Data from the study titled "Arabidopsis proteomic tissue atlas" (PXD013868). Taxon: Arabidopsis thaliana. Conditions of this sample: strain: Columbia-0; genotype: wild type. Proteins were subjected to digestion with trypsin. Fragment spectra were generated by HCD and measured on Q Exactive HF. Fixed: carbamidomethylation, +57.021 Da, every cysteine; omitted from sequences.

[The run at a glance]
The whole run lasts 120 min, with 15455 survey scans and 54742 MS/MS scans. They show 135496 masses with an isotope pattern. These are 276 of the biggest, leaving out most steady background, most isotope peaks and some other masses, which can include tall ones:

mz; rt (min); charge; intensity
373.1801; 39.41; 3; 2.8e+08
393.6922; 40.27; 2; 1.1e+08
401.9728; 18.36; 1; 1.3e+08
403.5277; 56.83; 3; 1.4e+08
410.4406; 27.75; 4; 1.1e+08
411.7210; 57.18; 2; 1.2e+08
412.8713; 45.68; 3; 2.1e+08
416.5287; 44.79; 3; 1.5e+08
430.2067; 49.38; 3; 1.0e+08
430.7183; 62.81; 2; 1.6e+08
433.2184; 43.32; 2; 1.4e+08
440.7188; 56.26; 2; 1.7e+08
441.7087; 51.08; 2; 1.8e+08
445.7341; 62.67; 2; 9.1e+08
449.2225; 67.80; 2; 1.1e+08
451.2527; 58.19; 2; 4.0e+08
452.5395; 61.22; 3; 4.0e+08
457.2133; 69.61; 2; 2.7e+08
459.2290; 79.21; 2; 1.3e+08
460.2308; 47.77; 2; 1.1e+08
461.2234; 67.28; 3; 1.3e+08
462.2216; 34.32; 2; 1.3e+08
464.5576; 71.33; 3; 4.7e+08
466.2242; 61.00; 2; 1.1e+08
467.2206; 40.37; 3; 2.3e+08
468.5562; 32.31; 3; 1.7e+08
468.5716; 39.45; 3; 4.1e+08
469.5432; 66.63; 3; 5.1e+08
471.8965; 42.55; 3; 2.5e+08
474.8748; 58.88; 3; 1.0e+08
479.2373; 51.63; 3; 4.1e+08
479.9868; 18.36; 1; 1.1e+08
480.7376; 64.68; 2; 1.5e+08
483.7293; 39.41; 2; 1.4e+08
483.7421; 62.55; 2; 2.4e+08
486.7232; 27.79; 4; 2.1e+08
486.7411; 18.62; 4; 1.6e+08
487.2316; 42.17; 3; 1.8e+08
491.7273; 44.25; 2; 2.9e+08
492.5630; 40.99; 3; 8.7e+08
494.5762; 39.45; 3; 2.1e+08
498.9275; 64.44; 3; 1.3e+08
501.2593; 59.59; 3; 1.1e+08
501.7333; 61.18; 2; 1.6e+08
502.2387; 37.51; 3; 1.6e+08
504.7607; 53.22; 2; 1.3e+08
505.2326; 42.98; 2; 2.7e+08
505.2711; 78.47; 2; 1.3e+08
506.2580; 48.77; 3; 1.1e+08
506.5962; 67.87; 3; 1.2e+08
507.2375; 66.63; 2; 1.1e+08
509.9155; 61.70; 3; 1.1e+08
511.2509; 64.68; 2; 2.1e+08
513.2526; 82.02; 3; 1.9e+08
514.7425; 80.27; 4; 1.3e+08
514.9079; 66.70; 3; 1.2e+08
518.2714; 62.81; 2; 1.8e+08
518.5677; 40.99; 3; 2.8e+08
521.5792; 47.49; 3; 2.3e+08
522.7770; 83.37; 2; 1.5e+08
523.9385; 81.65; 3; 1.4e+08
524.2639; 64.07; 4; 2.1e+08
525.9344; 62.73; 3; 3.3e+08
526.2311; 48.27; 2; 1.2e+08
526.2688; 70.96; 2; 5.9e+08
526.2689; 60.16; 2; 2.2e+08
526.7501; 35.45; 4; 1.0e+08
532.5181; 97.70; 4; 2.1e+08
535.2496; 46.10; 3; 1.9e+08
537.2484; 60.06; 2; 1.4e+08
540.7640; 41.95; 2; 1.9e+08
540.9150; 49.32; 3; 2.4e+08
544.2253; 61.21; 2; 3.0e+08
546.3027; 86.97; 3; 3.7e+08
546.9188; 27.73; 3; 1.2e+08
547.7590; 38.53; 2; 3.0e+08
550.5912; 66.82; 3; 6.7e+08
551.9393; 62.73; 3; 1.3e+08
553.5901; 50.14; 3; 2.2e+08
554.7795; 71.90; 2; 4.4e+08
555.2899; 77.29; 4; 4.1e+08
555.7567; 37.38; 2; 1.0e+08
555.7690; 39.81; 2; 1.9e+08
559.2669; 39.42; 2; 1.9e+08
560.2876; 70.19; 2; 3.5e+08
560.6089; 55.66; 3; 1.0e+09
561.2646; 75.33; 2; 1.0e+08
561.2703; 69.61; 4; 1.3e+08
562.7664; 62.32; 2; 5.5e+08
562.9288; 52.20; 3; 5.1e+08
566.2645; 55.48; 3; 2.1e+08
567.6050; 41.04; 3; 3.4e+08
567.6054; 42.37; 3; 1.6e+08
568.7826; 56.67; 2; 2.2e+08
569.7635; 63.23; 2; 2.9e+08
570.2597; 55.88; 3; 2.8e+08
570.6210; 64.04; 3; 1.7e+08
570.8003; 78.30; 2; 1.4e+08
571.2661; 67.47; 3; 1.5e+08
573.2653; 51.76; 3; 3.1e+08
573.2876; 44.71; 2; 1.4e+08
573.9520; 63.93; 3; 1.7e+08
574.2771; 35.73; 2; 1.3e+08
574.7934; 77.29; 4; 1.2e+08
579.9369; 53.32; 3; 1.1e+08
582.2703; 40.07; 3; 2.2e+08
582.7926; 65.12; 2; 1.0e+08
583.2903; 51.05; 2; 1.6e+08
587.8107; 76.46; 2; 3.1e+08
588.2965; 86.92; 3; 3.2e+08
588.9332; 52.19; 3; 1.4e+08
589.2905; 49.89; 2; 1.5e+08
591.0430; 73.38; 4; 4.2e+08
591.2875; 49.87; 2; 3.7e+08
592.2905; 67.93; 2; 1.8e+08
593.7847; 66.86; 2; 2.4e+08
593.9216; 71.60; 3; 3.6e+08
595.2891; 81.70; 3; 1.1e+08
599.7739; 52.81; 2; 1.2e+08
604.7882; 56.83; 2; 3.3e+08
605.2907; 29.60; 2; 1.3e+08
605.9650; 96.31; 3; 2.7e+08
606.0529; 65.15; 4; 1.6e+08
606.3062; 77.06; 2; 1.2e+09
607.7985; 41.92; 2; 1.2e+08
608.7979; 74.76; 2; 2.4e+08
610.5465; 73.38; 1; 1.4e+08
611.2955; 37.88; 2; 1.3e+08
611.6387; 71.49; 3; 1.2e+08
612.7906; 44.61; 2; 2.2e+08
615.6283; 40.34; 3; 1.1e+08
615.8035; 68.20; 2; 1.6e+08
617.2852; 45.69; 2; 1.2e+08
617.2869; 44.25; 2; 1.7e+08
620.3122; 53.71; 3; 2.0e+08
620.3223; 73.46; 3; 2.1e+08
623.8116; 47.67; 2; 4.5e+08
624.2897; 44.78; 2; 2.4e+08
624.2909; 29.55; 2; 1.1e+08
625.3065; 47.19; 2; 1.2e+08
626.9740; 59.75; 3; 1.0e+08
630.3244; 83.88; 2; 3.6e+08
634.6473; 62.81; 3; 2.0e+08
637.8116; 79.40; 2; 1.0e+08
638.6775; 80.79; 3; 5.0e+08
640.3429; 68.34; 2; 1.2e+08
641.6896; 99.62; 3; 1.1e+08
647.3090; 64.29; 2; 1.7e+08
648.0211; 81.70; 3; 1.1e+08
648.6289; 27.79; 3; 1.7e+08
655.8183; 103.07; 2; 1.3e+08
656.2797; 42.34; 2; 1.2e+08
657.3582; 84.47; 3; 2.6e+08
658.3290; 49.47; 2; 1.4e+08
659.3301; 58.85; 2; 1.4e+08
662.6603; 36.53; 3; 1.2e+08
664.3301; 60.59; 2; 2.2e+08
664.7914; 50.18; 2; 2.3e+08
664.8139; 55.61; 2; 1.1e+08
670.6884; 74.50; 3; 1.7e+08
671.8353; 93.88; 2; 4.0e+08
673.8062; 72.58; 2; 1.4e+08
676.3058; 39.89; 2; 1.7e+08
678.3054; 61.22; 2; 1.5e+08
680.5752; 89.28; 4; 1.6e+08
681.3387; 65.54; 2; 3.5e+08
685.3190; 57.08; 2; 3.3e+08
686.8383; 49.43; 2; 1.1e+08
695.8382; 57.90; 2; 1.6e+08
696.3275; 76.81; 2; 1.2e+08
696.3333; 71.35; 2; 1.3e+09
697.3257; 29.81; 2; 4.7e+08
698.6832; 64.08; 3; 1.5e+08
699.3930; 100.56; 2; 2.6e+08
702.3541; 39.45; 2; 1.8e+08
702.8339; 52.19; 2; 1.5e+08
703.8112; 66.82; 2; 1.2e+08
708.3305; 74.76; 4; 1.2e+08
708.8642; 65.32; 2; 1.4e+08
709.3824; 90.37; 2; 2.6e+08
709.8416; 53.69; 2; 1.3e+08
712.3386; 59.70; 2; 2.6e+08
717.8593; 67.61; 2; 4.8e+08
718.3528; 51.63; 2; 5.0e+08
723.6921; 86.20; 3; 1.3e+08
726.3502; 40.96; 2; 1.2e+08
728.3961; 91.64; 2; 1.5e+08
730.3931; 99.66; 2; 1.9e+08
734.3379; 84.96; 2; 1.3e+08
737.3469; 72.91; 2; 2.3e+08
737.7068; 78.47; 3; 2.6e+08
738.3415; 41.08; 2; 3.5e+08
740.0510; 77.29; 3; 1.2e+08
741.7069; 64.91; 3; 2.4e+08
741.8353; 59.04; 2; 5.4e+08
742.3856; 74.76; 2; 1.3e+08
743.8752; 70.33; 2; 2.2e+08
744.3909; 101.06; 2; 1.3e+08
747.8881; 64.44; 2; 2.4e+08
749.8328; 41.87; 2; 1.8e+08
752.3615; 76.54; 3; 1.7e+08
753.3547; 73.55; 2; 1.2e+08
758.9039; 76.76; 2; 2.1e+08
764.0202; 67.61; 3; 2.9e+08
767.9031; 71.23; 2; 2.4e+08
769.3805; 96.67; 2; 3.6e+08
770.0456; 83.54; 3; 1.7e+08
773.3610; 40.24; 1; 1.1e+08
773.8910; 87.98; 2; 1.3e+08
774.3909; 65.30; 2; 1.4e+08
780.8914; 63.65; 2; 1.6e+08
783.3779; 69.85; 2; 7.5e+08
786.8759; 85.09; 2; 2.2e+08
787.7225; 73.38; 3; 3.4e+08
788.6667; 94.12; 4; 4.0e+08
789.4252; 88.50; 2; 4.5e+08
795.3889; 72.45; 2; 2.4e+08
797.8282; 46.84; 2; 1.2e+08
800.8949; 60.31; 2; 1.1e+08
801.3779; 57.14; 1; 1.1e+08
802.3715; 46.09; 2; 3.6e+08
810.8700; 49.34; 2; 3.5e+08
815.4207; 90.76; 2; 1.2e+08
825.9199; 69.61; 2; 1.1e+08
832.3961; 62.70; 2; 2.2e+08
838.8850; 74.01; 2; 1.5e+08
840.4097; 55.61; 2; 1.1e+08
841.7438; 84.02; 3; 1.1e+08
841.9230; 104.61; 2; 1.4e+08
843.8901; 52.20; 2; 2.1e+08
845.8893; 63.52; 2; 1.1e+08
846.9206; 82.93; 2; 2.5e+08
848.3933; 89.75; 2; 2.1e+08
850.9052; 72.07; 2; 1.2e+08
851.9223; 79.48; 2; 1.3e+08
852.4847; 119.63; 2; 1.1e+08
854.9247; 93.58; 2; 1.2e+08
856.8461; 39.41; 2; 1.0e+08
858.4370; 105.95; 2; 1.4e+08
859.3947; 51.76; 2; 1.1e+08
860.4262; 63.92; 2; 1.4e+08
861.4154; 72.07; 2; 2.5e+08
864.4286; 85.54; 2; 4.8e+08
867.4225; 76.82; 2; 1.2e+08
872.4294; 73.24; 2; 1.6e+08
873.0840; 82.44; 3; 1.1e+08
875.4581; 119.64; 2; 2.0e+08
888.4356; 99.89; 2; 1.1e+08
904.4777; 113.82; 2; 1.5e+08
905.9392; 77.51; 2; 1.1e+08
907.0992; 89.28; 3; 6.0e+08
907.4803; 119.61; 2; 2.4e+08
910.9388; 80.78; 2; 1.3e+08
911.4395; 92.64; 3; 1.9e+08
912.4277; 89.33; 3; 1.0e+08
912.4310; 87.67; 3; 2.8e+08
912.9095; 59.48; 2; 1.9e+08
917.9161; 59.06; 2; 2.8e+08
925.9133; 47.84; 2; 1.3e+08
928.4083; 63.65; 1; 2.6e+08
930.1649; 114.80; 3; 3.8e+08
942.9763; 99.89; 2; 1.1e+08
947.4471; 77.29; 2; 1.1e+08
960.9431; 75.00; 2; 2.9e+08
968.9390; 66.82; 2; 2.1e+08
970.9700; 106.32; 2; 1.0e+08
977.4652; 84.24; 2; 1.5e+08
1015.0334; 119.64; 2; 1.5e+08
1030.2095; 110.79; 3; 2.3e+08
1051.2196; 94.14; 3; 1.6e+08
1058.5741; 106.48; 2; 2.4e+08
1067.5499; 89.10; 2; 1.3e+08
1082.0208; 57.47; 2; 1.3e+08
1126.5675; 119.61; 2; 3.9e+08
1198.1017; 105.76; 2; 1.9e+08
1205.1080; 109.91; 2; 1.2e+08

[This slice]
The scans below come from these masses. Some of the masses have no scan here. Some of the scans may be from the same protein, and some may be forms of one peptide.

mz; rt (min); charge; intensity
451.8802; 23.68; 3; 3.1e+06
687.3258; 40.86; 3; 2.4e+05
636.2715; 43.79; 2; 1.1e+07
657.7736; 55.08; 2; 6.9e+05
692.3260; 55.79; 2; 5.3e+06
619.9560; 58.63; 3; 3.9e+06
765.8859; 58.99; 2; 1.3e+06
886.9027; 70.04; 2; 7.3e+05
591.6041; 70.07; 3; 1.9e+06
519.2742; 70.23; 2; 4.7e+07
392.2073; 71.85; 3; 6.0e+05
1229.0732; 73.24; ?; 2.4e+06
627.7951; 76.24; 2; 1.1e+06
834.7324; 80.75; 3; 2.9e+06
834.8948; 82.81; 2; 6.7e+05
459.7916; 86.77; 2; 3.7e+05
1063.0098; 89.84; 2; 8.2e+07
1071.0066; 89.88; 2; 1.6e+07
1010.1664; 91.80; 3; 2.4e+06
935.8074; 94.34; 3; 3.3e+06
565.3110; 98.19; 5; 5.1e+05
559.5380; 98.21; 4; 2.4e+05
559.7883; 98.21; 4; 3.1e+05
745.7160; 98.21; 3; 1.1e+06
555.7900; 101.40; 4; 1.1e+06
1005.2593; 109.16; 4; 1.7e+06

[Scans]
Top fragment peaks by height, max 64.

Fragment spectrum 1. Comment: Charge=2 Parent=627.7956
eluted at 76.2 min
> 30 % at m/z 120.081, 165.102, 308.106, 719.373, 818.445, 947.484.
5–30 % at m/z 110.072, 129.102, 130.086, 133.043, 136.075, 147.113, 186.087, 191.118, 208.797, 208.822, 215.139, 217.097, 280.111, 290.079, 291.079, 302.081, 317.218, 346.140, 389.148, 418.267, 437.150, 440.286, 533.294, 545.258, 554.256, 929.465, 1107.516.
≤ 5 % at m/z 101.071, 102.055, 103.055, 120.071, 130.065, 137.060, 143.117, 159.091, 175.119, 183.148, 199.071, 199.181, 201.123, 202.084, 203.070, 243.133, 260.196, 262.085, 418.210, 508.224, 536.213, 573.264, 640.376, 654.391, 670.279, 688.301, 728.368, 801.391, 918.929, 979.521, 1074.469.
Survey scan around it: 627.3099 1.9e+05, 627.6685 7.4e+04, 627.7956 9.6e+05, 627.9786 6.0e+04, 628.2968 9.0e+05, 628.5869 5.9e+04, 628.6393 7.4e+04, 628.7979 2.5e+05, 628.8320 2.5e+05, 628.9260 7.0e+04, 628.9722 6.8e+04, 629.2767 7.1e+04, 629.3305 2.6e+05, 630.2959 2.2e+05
Peptide matches:
1) FCEVWDTGLK (99%)
Matched peaks: imm F 120.08; y8 947.48; y6 719.37; b2 308.11; y7 818.45; y4 418.27; b3 437.15; y1-H2O 129.10; y5 533.29; y1 147.11; internal CE 290.08; a2 280.11; y9 1107.52; y1-NH3 130.09; internal CEV 389.15; y3 317.22; y9-H2O++ 545.26; y8-H2O 929.47; imm C(cam) 133.04; y9++ 554.26; internal CE-CO 262.09; imm E 102.06; a4 508.22; b4 536.21; imm W 159.09; y2 260.20

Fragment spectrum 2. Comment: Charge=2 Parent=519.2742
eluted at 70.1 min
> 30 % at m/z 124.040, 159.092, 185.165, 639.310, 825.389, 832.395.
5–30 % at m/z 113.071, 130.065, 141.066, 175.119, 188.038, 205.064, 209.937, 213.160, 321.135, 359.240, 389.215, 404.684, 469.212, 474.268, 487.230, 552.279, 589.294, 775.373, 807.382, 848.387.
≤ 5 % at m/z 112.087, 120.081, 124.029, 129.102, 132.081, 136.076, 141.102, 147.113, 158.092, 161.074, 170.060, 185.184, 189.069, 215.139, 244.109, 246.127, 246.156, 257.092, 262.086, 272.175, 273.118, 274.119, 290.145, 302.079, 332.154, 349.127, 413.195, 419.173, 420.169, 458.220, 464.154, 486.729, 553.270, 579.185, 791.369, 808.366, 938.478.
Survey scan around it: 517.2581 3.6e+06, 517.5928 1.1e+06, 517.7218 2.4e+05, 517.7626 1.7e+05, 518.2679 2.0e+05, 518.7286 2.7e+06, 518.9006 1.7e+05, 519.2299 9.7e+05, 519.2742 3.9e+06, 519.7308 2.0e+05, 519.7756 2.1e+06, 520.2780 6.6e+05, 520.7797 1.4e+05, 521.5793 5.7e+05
Peptide matches:
1) VIWSYVDR (99%)
Matched peaks: y6 825.39; a2 185.17; y5 639.31; imm W 159.09; y1 175.12; b2 213.16; y4 552.28; y6-NH3++ 404.68; y6-H2O 807.38; y3 389.22; y6-NH3 808.37; y7 938.48; y2 290.15; internal WS 274.12; imm Y 136.08; y6++ 413.20; y2-NH3 273.12; y1-NH3 158.09; imm R-NH3 112.09
Another precursor seems to contribute: GM[Oxidation]GWDDLAR [z=2] - b2 205.06; y2 246.16; b3 262.09; y3 359.24; y4 474.27; y5 589.29; y6 775.37; y7 832.40

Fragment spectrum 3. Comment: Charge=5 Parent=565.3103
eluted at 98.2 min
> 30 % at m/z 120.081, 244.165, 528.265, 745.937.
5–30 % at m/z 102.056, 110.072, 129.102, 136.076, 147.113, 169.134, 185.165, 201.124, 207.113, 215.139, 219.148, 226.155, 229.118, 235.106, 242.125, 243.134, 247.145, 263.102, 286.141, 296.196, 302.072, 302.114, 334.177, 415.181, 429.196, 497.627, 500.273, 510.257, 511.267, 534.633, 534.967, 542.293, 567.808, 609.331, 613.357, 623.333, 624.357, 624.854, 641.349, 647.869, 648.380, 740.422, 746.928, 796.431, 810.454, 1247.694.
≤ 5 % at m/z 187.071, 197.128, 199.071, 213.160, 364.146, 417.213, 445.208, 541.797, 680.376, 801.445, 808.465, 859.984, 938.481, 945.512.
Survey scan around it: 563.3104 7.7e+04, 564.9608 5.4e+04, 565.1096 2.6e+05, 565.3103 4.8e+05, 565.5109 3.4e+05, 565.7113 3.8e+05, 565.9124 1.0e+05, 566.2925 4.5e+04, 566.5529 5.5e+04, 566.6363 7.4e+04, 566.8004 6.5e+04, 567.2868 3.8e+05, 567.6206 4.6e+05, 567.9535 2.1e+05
Peptide matches:
1) IEGEVLVESFVEPVVIHHSGGHIIPK isolated at M+1 (99%)
Matched peaks: imm F 120.08; y2 244.17; y14++ 745.94; b5 528.27; internal SF-CO 207.11; internal EV 229.12; internal EV-CO 201.12; y14+++ 497.63; internal SF 235.11; b6 641.35; imm E 102.06; a2 215.14; y1-H2O 129.10; b2 243.13; internal FV-CO 219.15; y15++ 810.45; y2-H2O 226.16; y1 147.11; b4 429.20; y12++ 647.87; b6-H2O 623.33; internal VL-CO 185.17; internal EGEV 415.18; internal PV-CO 169.13; internal GEV 286.14; imm H 110.07; y10++ M+1 542.29; b7 740.42; internal SFV 334.18; a5 500.27; internal FV 247.15; internal PVV 296.20; b5-H2O 510.26; a6 613.36; internal EG 187.07; y15-H2O++ 801.45; y8 808.47; y9 945.51; internal VL 213.16; internal PV 197.13; y16++ 859.98; y10++ 541.80; b9-H2O 938.48

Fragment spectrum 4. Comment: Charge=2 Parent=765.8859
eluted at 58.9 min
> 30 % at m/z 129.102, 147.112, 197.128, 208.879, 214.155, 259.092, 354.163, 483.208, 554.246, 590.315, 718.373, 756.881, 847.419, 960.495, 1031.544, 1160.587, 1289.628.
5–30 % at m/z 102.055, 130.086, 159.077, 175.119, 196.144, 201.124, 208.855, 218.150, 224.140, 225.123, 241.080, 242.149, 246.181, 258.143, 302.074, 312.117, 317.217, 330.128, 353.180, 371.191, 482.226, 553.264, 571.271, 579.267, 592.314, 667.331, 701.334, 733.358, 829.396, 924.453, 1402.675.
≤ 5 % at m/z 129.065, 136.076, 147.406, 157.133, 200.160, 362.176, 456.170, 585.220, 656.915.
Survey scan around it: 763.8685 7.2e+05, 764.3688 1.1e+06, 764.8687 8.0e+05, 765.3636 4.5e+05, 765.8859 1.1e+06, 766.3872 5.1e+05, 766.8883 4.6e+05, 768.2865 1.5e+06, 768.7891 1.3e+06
Peptide matches:
1) QIEEALEQGSEAVK (99%)
Matched peaks: p-H2O++ 756.88; a2 214.16; y12 1289.63; y8 847.42; y1-H2O 129.10; y9 960.50; y7 718.37; y10 1031.54; y1 147.11; b5-NH3 554.25; internal EE 259.09; b4-NH3 483.21; y11 1160.59; y6 590.32; b3-NH3 354.16; b2 242.15; imm E 102.06; y7-NH3 701.33; b2-NH3 225.12; y3 317.22; y1-NH3 130.09; b2-H2O 224.14; internal EEA 330.13; internal EE-H2O 241.08; b3 371.19; b5-H2O 553.26; b3-H2O 353.18; b5 571.27; b4-H2O 482.23; y2 246.18; internal EEA-H2O 312.12; b6-NH3 667.33; y8-H2O 829.40

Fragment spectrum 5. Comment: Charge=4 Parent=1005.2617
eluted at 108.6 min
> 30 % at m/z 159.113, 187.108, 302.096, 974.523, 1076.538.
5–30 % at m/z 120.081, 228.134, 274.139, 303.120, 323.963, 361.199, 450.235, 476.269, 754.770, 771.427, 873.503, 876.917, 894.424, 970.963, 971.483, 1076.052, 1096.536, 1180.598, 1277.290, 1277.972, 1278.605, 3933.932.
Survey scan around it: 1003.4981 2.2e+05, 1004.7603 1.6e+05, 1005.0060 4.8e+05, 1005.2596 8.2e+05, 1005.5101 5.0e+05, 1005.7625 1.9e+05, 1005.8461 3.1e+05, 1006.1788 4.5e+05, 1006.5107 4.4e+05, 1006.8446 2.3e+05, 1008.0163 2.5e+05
Peptide matches:
1) SVSGFNDDPSVHGILVQLPLPSHM[Oxidation]DEQNILNAVSIEK isolated at M+2 (55%)
Matched peaks: a2 159.11; b2 187.11; y19++ 1076.05; imm F 120.08; y4 476.27; y35+++ 1277.29; b3 274.14; y8 873.50; y17++ 970.96; b17++ 876.92; internal VQ 228.13

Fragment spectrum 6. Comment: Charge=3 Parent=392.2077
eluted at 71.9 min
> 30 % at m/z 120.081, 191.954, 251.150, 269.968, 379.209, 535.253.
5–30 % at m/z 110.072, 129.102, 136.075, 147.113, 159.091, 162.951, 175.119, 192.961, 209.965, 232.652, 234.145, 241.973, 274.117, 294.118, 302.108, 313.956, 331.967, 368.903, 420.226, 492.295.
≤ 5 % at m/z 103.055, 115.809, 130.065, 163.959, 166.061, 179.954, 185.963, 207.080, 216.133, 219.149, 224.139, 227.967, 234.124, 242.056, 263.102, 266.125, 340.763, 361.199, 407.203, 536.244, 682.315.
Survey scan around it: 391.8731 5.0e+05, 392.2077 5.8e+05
Peptide matches:
1) IHQLFDWSK isolated at M+1 (99%)
Matched peaks: imm F 120.08; b3 379.21; b2 251.15; y4 535.25; y2 234.15; b4 492.30; y3 420.23; y1-H2O 129.10; imm W 159.09; y1 147.11; imm H 110.07; internal WS 274.12; internal FD 263.10; y2-H2O 216.13; b3-H2O 361.20; y5 682.32; internal HQ 266.13

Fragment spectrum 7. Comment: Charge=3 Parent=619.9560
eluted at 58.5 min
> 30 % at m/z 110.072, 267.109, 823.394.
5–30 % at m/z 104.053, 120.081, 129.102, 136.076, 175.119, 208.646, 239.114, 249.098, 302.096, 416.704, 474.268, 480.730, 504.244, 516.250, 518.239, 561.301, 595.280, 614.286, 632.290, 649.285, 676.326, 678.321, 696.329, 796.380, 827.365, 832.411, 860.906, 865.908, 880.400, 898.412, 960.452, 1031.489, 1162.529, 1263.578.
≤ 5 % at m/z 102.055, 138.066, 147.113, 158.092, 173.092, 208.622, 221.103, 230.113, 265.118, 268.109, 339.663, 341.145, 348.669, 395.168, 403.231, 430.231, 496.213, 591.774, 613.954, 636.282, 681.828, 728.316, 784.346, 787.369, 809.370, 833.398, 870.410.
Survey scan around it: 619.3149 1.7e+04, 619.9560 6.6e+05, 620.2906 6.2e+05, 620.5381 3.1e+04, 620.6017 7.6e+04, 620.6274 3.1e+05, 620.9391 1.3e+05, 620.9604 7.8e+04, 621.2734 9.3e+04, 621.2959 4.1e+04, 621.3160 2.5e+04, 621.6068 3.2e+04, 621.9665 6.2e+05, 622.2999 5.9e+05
Peptide matches:
1) HEGATVTMAHFDSAIDR (99%)
Matched peaks: imm H 110.07; b2 267.11; y7 823.39; y8++ 480.73; y1 175.12; y6 676.33; b9 898.41; y8 960.45; y15++ 796.38; y5 561.30; a2 239.11; b10++ 518.24; y9 1031.49; b2-H2O 249.10; y16++ 860.91; imm F 120.08; y11 1263.58; b7-H2O 678.32; y11++ 632.29; b12++ 649.29; y9++ 516.25; b7 696.33; y10 1162.53; y4 474.27; imm M 104.05; b8 827.37; p-NH3+++ 614.29; b6 595.28; b9-H2O 880.40; b11++ 591.77; y12++ 681.83; imm E 102.06; b7++ 348.67; p-H2O+++ 613.95; b4 395.17; a9 870.41; b5 496.21; b7-H2O++ 339.66; y15-H2O++ 787.37; y1-NH3 158.09; internal AT 173.09; b14++ 728.32; internal GAT 230.11; y3 403.23

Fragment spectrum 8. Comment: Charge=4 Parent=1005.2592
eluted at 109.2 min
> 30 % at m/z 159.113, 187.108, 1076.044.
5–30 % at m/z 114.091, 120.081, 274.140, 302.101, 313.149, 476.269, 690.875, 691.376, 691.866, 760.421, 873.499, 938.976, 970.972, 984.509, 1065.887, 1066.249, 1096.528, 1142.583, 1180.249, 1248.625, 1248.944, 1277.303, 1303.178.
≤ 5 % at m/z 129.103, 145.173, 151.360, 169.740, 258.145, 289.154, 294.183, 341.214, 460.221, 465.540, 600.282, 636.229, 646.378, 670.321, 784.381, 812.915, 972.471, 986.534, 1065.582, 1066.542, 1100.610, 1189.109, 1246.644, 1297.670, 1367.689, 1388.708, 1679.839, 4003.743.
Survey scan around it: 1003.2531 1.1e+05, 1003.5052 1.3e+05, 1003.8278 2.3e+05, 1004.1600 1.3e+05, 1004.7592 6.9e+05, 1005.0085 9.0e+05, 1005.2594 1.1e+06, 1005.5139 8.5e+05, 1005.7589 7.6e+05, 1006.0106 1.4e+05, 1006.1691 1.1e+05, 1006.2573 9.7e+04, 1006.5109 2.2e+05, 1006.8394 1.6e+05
Peptide matches:
1) SVSGFNDDPSVHGILVQ[Deamidated]LPLPSHM[Oxidation]DEQNILNAVSIEK isolated at M+1 (45%)
2) SVSGFNDDPSVHGILVQLPLPSHM[Oxidation]DEQNILNAVSIEK isolated at M+2 (45%)
Either deamidation, or the instrument picked a heavier isotope.
Matched peaks under the best match: a2 159.11; b2 187.11; y19++ 1076.04; y17++ 970.97; y4 476.27; imm F 120.08; y7 760.42; y8 873.50; y23++ 1303.18; y34+++ 1248.63; y17-CH4SO++ 938.98; b3 274.14; y29+++ 1065.89; y31+++ 1142.58; b4-H2O 313.15; y22++ 1246.64; b5-H2O 460.22; y2-H2O 258.15; y6 646.38; y1-H2O 129.10

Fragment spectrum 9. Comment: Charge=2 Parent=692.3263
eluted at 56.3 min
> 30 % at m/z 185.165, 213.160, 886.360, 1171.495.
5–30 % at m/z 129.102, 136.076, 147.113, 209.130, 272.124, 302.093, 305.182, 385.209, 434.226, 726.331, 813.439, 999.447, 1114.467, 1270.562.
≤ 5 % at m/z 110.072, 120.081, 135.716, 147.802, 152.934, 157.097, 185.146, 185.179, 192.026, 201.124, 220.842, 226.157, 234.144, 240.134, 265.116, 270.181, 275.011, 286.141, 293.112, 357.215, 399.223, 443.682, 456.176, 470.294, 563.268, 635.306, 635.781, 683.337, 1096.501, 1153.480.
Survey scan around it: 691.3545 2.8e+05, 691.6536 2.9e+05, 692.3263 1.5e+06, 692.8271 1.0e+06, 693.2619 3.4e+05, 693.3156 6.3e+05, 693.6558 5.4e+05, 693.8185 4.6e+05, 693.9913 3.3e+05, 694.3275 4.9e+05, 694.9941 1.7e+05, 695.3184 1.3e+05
Peptide matches:
1) LVGDICYEEASK (99%)
Matched peaks: a2 185.17; y10 1171.50; b2 213.16; y7 886.36; y8 999.45; b4 385.21; y6 726.33; imm Y 136.08; y4 434.23; y1 147.11; internal VGD 272.12; y1-H2O 129.10; y9 1114.47; y11 1270.56; y3 305.18; y5 563.27; b3 270.18; internal YE-CO 265.12; y2 234.14; internal GDI 286.14; internal YE 293.11; y7++ 443.68; y10-H2O 1153.48; internal VG 157.10; a4 357.22; y11++ 635.78

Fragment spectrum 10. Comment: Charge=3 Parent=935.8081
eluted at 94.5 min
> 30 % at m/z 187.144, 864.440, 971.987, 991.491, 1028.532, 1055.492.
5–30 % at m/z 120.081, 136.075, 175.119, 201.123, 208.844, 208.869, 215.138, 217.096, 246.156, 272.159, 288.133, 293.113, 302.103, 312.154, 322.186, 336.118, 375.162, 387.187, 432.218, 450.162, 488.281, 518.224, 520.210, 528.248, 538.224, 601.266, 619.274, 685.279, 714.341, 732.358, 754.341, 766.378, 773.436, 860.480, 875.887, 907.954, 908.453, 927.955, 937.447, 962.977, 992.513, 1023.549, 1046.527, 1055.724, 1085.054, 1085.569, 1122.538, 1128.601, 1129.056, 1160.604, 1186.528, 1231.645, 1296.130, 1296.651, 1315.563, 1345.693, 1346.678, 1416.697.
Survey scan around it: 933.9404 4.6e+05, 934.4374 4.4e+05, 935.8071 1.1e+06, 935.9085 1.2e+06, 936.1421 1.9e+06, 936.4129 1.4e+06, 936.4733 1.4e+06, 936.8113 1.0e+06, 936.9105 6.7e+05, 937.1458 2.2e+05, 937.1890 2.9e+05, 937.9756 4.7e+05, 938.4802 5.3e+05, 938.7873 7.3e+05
Peptide matches:
1) TIGDYSLLAGSPVDANAHYSTALELAR (99%)
Matched peaks: y19++ 971.99; a2 187.14; y16++ 864.44; y20++ 1028.53; b10 991.49; y22++ 1128.60; b2 215.14; y8 860.48; y10 1160.60; y21++ 1085.05; imm Y 136.08; y9 1023.55; b7-H2O 732.36; y25++ 1296.13; y1 175.12; b4 387.19; y17++ M+1 908.45; y12 1345.69; y17++ 907.95; b6-H2O 619.27; y18-NH3++ 927.96; y11 1231.65; internal GDY 336.12; y4 488.28; y19-H2O++ 962.98; y14++ 766.38; y2 246.16; internal PVD 312.15; y13 1416.70; b3 272.16; internal SL 201.12
Another precursor seems to contribute: FSASYEMPGFLM[Oxidation]SEMK [z=2] - b6 685.28; y9 1055.49; y10 1186.53; y11 1315.56

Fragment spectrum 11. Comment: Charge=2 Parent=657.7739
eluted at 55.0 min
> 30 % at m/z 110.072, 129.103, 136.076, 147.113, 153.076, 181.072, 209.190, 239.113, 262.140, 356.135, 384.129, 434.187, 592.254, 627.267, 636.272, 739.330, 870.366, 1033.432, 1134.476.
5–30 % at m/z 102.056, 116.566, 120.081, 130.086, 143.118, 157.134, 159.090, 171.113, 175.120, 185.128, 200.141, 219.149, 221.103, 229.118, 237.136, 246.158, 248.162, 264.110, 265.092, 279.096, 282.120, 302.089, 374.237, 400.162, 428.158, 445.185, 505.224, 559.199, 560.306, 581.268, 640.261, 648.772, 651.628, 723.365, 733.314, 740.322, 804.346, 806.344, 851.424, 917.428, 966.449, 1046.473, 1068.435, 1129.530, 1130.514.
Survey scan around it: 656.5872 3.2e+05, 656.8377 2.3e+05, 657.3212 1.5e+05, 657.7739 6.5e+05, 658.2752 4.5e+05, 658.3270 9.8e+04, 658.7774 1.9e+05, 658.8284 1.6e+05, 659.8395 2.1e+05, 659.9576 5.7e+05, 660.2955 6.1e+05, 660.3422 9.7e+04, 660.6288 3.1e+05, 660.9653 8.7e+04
Peptide matches:
1) [Carbamyl]-HTYMFSAGDDK (90%)
Matched peaks: imm H 110.07; imm Y 136.08; y8 870.37; y10 1134.48; a1 153.08; b1 181.07; y7 739.33; y2 262.14; y9 1033.43; y1-H2O 129.10; y1 147.11; y4 434.19; y6 592.25; imm F 120.08; b2 282.12; y5 505.22; y1-NH3 130.09; p-H2O++ 648.77; b3 445.19; b2-H2O 264.11

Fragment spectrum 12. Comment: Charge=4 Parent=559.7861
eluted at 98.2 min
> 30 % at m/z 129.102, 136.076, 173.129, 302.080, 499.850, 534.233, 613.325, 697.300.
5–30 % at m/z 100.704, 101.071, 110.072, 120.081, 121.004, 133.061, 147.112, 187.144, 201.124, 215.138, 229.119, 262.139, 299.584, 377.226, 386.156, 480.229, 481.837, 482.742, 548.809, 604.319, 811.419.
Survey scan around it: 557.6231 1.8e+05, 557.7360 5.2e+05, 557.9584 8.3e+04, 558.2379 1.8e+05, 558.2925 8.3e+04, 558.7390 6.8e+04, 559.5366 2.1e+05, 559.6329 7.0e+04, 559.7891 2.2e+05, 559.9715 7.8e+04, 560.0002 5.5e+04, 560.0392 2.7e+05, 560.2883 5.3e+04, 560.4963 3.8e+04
Peptide matches:
1) M[Oxidation]RETYLTVEATIHELGLDK isolated at M+1 (90%)
Matched peaks: b5 697.30; imm Y 136.08; internal TV-CO 173.13; y11++ 613.33; b4 534.23; y1-H2O 129.10; internal LT 215.14; internal LT-CO 187.14; internal TV 201.12; y1 147.11; y10++ 548.81; y11-H2O++ 604.32; internal VE 229.12; imm H 110.07; y7 811.42; y2 262.14

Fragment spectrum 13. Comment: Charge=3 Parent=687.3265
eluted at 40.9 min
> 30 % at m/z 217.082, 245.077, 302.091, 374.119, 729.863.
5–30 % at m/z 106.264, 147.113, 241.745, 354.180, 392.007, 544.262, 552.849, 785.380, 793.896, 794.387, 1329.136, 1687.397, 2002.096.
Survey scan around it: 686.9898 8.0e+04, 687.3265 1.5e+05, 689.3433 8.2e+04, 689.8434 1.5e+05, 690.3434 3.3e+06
Peptide matches:
1) DEEVQGDTVIERNPDQSK isolated at M+1 (90%)
Matched peaks: b3 374.12; b2 245.08; a2 217.08; y13++ 729.86; y14++ 793.90; y14-NH3++ 785.38; y1 147.11

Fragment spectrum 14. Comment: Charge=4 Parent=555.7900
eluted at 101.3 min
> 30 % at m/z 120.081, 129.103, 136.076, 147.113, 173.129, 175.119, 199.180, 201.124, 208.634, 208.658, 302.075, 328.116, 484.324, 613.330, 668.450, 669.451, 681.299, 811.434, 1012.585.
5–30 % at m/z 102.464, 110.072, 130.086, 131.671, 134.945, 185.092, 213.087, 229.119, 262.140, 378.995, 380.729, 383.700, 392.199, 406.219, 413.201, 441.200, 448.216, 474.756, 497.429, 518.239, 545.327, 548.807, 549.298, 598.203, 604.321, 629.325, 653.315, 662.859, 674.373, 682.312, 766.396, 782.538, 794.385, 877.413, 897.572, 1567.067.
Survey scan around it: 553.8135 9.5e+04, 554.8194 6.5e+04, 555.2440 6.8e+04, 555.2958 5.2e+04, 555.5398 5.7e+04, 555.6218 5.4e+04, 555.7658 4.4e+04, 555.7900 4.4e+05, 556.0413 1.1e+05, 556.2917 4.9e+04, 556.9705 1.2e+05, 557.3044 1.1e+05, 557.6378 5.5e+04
Peptide matches:
1) MRETYLTVEATIHELGLDK isolated at M+1 (99%)
Matched peaks: imm Y 136.08; b5 681.30; y7 811.43; y1-H2O 129.10; y11++ 613.33; y1 147.11; b4 518.24; y10++ 548.81; b6 794.39; y1-NH3 130.09; y11-H2O++ 604.32; b7-H2O 877.41; y6 674.37; y12++ 662.86; y2 262.14; y7++ 406.22; imm H 110.07; a6 766.40; y5 545.33; b7++ 448.22

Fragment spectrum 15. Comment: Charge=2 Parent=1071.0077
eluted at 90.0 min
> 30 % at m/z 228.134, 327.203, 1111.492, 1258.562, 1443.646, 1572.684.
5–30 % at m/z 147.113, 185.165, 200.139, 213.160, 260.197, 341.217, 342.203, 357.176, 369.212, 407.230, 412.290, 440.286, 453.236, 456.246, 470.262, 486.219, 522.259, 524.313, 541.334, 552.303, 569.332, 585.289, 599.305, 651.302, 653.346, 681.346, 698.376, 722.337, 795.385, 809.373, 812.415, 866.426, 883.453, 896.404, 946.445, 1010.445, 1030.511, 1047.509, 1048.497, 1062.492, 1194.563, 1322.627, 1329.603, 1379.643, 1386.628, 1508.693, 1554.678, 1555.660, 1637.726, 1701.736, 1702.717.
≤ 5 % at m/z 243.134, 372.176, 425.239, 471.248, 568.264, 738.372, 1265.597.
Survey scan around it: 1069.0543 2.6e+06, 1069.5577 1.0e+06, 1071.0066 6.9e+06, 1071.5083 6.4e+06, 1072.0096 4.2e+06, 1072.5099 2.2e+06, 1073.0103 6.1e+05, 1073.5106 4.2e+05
Peptide matches:
1) VLNLEEGGAFTNSSAEDM[Oxidation]LK (99%)
Matched peaks: b3 327.20; y14 1443.65; y11 1258.56; y10 1111.49; internal LN 228.13; y15 1572.68; b2 213.16; y9 1010.45; b4 440.29; y13 1386.63; y8 896.40; internal NLE 357.18; a4 412.29; y4 522.26; b5 569.33; a2 185.17; y12 1329.60; y14-CH4SO 1379.64; y16 1701.74; y3 407.23; y7 809.37; y6 722.34; internal LN-CO 200.14; y5 651.30; b9 883.45; y11-CH4SO 1194.56; internal NLEE 486.22; b6 698.38; internal LNLE 470.26; y15-CH4SO 1508.69; b5-NH3 552.30; internal LNL 341.22; b9-NH3 866.43; b6-NH3 681.35; b10 1030.51; y13-CH4SO 1322.63; b8-NH3 795.39; a5 541.33; y1 147.11; y15-H2O 1554.68; y9-CH4SO 946.45; y15-NH3 1555.66; b8 812.42; y16-CH4SO 1637.73; p-NH3++ 1062.49; y2 260.20; b7-NH3 738.37; internal LE 243.13; internal LEE 372.18; y12-CH4SO 1265.60

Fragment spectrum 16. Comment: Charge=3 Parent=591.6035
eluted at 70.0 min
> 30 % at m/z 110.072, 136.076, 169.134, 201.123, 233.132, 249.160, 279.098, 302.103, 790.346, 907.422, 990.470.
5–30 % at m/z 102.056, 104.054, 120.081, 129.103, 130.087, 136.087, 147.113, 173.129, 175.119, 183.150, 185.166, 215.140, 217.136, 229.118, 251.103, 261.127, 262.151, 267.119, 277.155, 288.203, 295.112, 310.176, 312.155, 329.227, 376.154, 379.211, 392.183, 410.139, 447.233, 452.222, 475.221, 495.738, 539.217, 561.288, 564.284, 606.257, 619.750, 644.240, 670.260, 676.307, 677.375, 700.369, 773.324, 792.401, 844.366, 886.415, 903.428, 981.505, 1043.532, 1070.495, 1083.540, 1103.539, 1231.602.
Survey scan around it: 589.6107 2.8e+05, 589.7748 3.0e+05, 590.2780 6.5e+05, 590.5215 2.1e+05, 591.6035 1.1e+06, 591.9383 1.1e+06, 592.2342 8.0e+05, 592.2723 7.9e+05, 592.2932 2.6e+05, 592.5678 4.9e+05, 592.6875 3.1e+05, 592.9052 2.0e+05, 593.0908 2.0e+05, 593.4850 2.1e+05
Peptide matches:
1) M[Oxidation]IDYMISINDNHYK (99%)
Matched peaks: imm Y 136.08; y6 790.35; a2 233.13; y8 990.47; internal DY 279.10; internal IS 201.12; imm H 110.07; y1-H2O 129.10; internal DY-CO 251.10; b4 539.22; y7 903.43; internal IS-CO 173.13; y1 147.11; y5 676.31; b3 376.15; internal DYM 410.14; y9 1103.54; b5 670.26; b5-CH4SO 606.26; y4 561.29; y2 310.18; b3-CH4SO 312.16; y6-NH3 773.32; y3 447.23; y8++ 495.74; y7-NH3 886.42; b4-CH4SO 475.22; imm M 104.05; internal ID 229.12; y1-NH3 130.09; b2 261.13; y7++ 452.22; internal YM 295.11; internal YM-CO 267.12
Another precursor seems to contribute: LYDDLNAGFR [z=2] - y1 175.12; b2 277.16; y3 379.21; b3 392.18; y6 677.38; y7 792.40; y8 907.42; y9 1070.50

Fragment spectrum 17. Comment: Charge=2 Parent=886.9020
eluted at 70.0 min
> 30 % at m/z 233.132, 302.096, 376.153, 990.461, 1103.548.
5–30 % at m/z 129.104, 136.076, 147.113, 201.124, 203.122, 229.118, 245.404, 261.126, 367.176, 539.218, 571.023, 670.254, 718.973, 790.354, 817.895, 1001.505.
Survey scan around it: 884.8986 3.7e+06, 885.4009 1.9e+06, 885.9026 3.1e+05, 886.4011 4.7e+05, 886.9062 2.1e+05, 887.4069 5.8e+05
Same neutral mass as scan 16, at another charge and at about the same time. The peaks in common include scan 16's b2, b3, b4, b5, y1, y6, y8 and y9.
Peptide matches:
1) M[Oxidation]IDYMISINDNHYK (99%)
Matched peaks: y8 990.46; b3 376.15; a2 233.13; y9 1103.55; b4 539.22; b5 670.25; internal IS 201.12; b2 261.13; y1 147.11; imm Y 136.08; y6 790.35; y1-H2O 129.10; internal ID 229.12

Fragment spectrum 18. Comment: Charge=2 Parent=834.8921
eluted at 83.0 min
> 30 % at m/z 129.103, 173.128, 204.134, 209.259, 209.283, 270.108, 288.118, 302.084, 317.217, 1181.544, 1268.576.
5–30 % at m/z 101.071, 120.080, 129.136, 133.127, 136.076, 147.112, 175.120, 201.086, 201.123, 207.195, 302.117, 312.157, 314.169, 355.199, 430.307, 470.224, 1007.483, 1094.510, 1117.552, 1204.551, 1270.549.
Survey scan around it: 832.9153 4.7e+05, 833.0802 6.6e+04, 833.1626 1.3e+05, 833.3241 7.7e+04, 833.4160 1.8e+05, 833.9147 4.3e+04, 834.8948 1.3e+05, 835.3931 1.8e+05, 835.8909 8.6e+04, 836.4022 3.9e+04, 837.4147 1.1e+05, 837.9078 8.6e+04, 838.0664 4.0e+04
Peptide matches:
1) EASLSSSEM[Oxidation]DWILGK (99%)
Matched peaks: b3-H2O 270.11; y2 204.13; y3 317.22; b3 288.12; y1-H2O 129.10; y11 1268.58; y10 1181.54; internal SL-CO 173.13; y1 147.11; b2 201.09; internal SL 201.12; y9 1094.51; b5-H2O 470.22; y8 1007.48; y10-CH4SO 1117.55

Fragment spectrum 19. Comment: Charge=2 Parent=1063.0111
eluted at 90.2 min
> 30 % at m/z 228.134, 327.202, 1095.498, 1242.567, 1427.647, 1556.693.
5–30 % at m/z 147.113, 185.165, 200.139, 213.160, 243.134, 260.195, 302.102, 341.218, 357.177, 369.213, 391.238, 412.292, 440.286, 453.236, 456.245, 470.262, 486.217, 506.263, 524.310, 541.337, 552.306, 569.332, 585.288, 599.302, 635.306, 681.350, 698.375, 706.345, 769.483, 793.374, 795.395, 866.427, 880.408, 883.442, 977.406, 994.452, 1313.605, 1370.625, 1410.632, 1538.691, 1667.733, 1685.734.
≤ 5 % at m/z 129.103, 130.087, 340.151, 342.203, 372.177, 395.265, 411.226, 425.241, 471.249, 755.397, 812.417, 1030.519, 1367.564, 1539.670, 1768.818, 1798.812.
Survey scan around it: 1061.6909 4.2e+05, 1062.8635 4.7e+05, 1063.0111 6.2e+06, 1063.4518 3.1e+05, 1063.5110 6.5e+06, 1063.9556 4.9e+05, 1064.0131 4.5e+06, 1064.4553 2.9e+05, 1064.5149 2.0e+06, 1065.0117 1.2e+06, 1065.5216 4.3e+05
Relative to scan 15, this peptide measures about 15.99 Da lighter. Recurring here: scan 15's b4, b5, b6, b8, b9, b10, y1 and y2. Shifted by that mass: that scan's y3 to 391.24, y4 to 506.26, y5 to 635.31, y6 to 706.35, y7 to 793.37.
Peptide matches:
1) VLNLEEGGAFTNSSAEDMLK (99%)
Matched peaks: b3 327.20; y14 1427.65; y11 1242.57; y10 1095.50; y15 1556.69; internal LN 228.13; b2 213.16; y16 1685.73; y13 1370.63; y9 994.45; internal NLE 357.18; b4 440.29; y12 1313.61; a2 185.17; a4 412.29; internal LN-CO 200.14; y8 880.41; b5 569.33; y4 506.26; y7 793.37; y3 391.24; y5 635.31; b9 883.44; internal NLEE 486.22; internal LNLE 470.26; y1 147.11; b6 698.38; y6 706.35; y2 260.20; internal LNL 341.22; y15-H2O 1538.69; b9-NH3 866.43; b5-NH3 552.31; b6-NH3 681.35; a5 541.34; y16-H2O 1667.73; b8-NH3 795.40; internal LE 243.13; y14-NH3 1410.63; y15-NH3 1539.67; b8 812.42; b7 755.40; b10 1030.52; y1-NH3 130.09; internal LEE 372.18; y1-H2O 129.10; y17 1798.81

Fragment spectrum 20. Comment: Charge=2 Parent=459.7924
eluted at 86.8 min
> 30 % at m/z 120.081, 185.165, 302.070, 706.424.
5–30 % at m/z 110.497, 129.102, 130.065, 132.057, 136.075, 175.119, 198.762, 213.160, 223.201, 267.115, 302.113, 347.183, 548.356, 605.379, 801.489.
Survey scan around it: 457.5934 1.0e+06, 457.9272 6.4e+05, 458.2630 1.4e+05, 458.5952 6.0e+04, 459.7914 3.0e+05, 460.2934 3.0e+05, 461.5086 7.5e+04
Peptide matches:
1) VLTGFLLR (99%)
Matched peaks: y6 706.42; a2 185.17; imm F 120.08; y5 605.38; b2 213.16; y1 175.12; y4 548.36

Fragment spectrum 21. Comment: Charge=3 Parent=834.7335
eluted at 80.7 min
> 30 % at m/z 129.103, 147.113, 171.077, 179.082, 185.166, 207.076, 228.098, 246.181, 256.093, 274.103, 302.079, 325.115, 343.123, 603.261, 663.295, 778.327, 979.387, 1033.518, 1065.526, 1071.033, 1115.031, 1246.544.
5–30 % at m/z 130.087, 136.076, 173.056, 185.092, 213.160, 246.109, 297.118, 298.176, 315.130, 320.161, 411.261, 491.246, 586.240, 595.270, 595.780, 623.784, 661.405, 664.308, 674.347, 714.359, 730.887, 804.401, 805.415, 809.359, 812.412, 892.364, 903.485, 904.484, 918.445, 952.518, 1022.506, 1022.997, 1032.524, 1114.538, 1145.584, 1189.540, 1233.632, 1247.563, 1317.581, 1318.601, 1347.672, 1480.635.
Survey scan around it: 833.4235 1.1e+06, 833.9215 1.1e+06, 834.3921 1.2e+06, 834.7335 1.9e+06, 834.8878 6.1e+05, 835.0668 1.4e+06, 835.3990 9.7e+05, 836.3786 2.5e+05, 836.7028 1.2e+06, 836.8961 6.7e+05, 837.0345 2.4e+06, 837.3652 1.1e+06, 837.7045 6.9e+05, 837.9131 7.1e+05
Peptide matches:
1) DGTSPSLLIHYAGPLSNN[Deamidated]GDSQEK isolated at M+1 (90%)
Matched peaks: y20++ 1071.03; b4-H2O 343.12; b3-H2O 256.09; b3 274.10; y9 979.39; y21++ M+1 1115.03; y6 663.30; y1 147.11; y12 1246.54; y7 778.33; y1-H2O 129.10; y13 1317.58; b2 173.06; y4 491.25; imm Y 136.08; a3 246.11; y8 892.36; y15++ 809.36; y11++ 595.27; y12++ 623.78; y11 1189.54; internal PSL 298.18; y21++ 1114.54; y1-NH3 130.09; internal PSLL 411.26; y19++ 1022.51; y14 1480.64; b16++ 805.42; internal PSLLIH 661.41; internal SP 185.09

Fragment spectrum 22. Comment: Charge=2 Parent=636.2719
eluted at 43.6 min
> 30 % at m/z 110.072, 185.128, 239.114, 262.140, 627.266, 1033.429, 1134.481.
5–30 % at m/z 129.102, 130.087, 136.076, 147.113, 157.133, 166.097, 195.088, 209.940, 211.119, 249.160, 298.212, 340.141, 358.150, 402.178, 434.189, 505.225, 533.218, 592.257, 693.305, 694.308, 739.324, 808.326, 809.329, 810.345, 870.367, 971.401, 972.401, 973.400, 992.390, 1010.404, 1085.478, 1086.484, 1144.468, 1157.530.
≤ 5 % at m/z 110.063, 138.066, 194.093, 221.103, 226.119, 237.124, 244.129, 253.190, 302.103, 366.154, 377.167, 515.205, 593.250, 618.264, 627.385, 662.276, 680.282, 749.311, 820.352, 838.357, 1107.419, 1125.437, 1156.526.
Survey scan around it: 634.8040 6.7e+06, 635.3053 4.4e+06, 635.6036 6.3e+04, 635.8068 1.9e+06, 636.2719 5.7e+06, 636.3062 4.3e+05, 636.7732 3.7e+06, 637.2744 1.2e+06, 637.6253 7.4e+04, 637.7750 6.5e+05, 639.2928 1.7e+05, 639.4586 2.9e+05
Compared with scan 11, the neutral mass is about 43.00 Da lighter. Shared peaks include scan 11's y2, y4, y5, y6, y7, y8, y9 and y10. Shifted by that mass: scan 11's b2 to 239.11, b3 to 402.18.
Peptide matches:
1) HTYMFSAGDDK (99%)
Matched peaks: imm H 110.07; p-H2O++ 627.27; b2 239.11; y9 1033.43; y2 262.14; y10 1134.48; y1 147.11; y1-H2O 129.10; y7 739.32; y8 870.37; y6 592.26; y4 434.19; y5 505.23; y1-NH3 130.09; a2 211.12; b9-H2O 992.39; b9 1010.40; imm Y 136.08; b3 402.18; b4 533.22; b10 1125.44; y3 377.17; b2-H2O 221.10; b6-H2O 749.31; b7 838.36; b7-H2O 820.35; y2-H2O 244.13; b5 680.28; b10-H2O 1107.42; b4-H2O 515.21; b5-H2O 662.28

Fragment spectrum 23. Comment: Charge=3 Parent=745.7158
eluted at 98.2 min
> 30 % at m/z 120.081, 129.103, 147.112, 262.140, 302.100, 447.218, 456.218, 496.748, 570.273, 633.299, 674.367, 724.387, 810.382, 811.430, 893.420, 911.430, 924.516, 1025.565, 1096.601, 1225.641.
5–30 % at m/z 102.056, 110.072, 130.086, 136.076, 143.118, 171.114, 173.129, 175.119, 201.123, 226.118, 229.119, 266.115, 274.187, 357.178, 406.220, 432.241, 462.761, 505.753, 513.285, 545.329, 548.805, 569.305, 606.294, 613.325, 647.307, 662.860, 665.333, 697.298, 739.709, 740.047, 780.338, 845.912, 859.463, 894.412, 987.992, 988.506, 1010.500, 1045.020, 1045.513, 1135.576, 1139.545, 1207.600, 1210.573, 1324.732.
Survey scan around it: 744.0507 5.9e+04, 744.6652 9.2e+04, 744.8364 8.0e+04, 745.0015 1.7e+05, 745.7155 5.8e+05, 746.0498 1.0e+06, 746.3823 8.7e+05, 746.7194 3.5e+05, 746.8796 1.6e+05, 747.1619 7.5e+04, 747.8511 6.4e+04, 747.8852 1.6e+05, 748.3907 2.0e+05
Peptide matches:
1) M[Oxidation]RETYLTVEATIHELGLDK (99%)
Matched peaks: y7 811.43; b5-CH4SO 633.30; b7 911.43; y11 1225.64; p-CH4SO+++ 724.39; y10 1096.60; b6 810.38; y9 1025.57; y1 147.11; b7-H2O 893.42; y8 924.52; y1-H2O 129.10; y6 674.37; y2 262.14; b7++ 456.22; b8-H2O++ 496.75; b9++ 570.27; y5 545.33; b5 697.30; internal VE 229.12; b8 1010.50; y11++ 613.33; y10++ 548.81; y1-NH3 130.09; y7++ 406.22; internal TV 201.12; p-NH3+++ 740.05; imm H 110.07; b9 1139.55; y9++ 513.29; y4 432.24; imm Y 136.08; p-H2O+++ 739.71; b14++ 845.91; imm E 102.06; internal TV-CO 173.13; b18++ M+1 1045.51; internal LG-CO 143.12; b11-H2O++ 647.31; y8++ 462.76; y12++ 662.86; internal LG 171.11; b18++ 1045.02; b8++ 505.75; b10 1210.57

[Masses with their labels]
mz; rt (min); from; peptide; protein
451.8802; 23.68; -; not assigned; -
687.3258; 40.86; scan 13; DEEVQGDTVIERNPDQSK isolated at M+1; Polynucleotide adenylyltransferase family protein (A0A1P8AU61)
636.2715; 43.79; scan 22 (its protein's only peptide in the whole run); HTYMFSAGDDK; PRL2 (or a close relative) (rests on one peptide)
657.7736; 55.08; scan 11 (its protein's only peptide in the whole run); [Carbamyl]-HTYMFSAGDDK; PRL2 (or a close relative) (rests on one peptide)
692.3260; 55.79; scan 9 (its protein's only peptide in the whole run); LVGDICYEEASK; FOLD4 (rests on one peptide)
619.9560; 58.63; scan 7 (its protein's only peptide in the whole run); HEGATVTMAHFDSAIDR; FTSH10 (rests on one peptide)
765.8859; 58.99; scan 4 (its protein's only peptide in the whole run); QIEEALEQGSEAVK; CRS2B (rests on one peptide)
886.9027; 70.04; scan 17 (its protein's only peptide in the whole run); M[Oxidation]IDYMISINDNHYK; At1g31730 (rests on one peptide)
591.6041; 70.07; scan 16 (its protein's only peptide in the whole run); M[Oxidation]IDYMISINDNHYK; At1g31730 (rests on one peptide)
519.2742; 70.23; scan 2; VIWSYVDR; hypothetical protein (A0A7G2F8C9)
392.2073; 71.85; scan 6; IHQLFDWSK isolated at M+1; hypothetical protein (A0A7G2F8C9)
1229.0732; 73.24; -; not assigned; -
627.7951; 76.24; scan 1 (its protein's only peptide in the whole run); FCEVWDTGLK; At1g27200 (rests on one peptide)
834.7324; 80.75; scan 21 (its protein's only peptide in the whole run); DGTSPSLLIHYAGPLSNN[Deamidated]GDSQEK isolated at M+1; TRS120 (rests on one peptide)
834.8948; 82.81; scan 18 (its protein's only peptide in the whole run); EASLSSSEM[Oxidation]DWILGK; Amidohydrolase-related domain-containing protein (A0A5S9X4F0) (rests on one peptide)
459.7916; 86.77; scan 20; VLTGFLLR; Polynucleotide adenylyltransferase family protein (A0A1P8AU61)
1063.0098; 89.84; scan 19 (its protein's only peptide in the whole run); VLNLEEGGAFTNSSAEDMLK; PRXIIE (rests on one peptide)
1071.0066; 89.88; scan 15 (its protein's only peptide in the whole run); VLNLEEGGAFTNSSAEDM[Oxidation]LK; PRXIIE (rests on one peptide)
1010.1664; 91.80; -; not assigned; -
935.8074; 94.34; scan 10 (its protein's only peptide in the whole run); TIGDYSLLAGSPVDANAHYSTALELAR; TRS120 (rests on one peptide)
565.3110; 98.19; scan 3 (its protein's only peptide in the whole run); IEGEVLVESFVEPVVIHHSGGHIIPK isolated at M+1; MNA5.13 (rests on one peptide)
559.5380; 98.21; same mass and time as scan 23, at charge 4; M[Oxidation]RETYLTVEATIHELGLDK; Polynucleotide adenylyltransferase family protein (A0A1P8AU61)
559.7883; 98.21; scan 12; M[Oxidation]RETYLTVEATIHELGLDK isolated at M+1; Polynucleotide adenylyltransferase family protein (A0A1P8AU61)
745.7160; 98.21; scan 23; M[Oxidation]RETYLTVEATIHELGLDK; Polynucleotide adenylyltransferase family protein (A0A1P8AU61)
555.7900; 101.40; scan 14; MRETYLTVEATIHELGLDK isolated at M+1; Polynucleotide adenylyltransferase family protein (A0A1P8AU61)
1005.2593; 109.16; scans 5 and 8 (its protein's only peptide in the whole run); SVSGFNDDPSVHGILVQLPLPSHM[Oxidation]DEQNILNAVSIEK isolated at M+2 (uncertain); FOLD4, if the peptide is right (rests on one peptide)

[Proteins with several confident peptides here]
- Scans 2 and 6: 2 peptides of hypothetical protein (AT9943_LOCUS19349, A0A7G2F8C9). These scans cover residues 325-332 and 453-461 of its 652 residues.
- Scans 8 and 9: 2 peptides of Bifunctional protein FolD 4, chloroplastic (FOLD4, O65271). These scans cover residues 148-184 and 314-325 of its 360 residues. Scan 5 may belong here too.
- Scans 10 and 21: 2 peptides of Trafficking protein particle complex II-specific subunit 120 homolog (TRS120, Q9FY61). These scans cover residues 221-247 and 799-822 of its 1186 residues.
- Scans 12, 13, 14, 20 and 23: 3 peptides of Polynucleotide adenylyltransferase family protein (At1g22660, A0A1P8AU61). These scans cover residues 158-175, 483-490 and 529-547 of its 610 residues.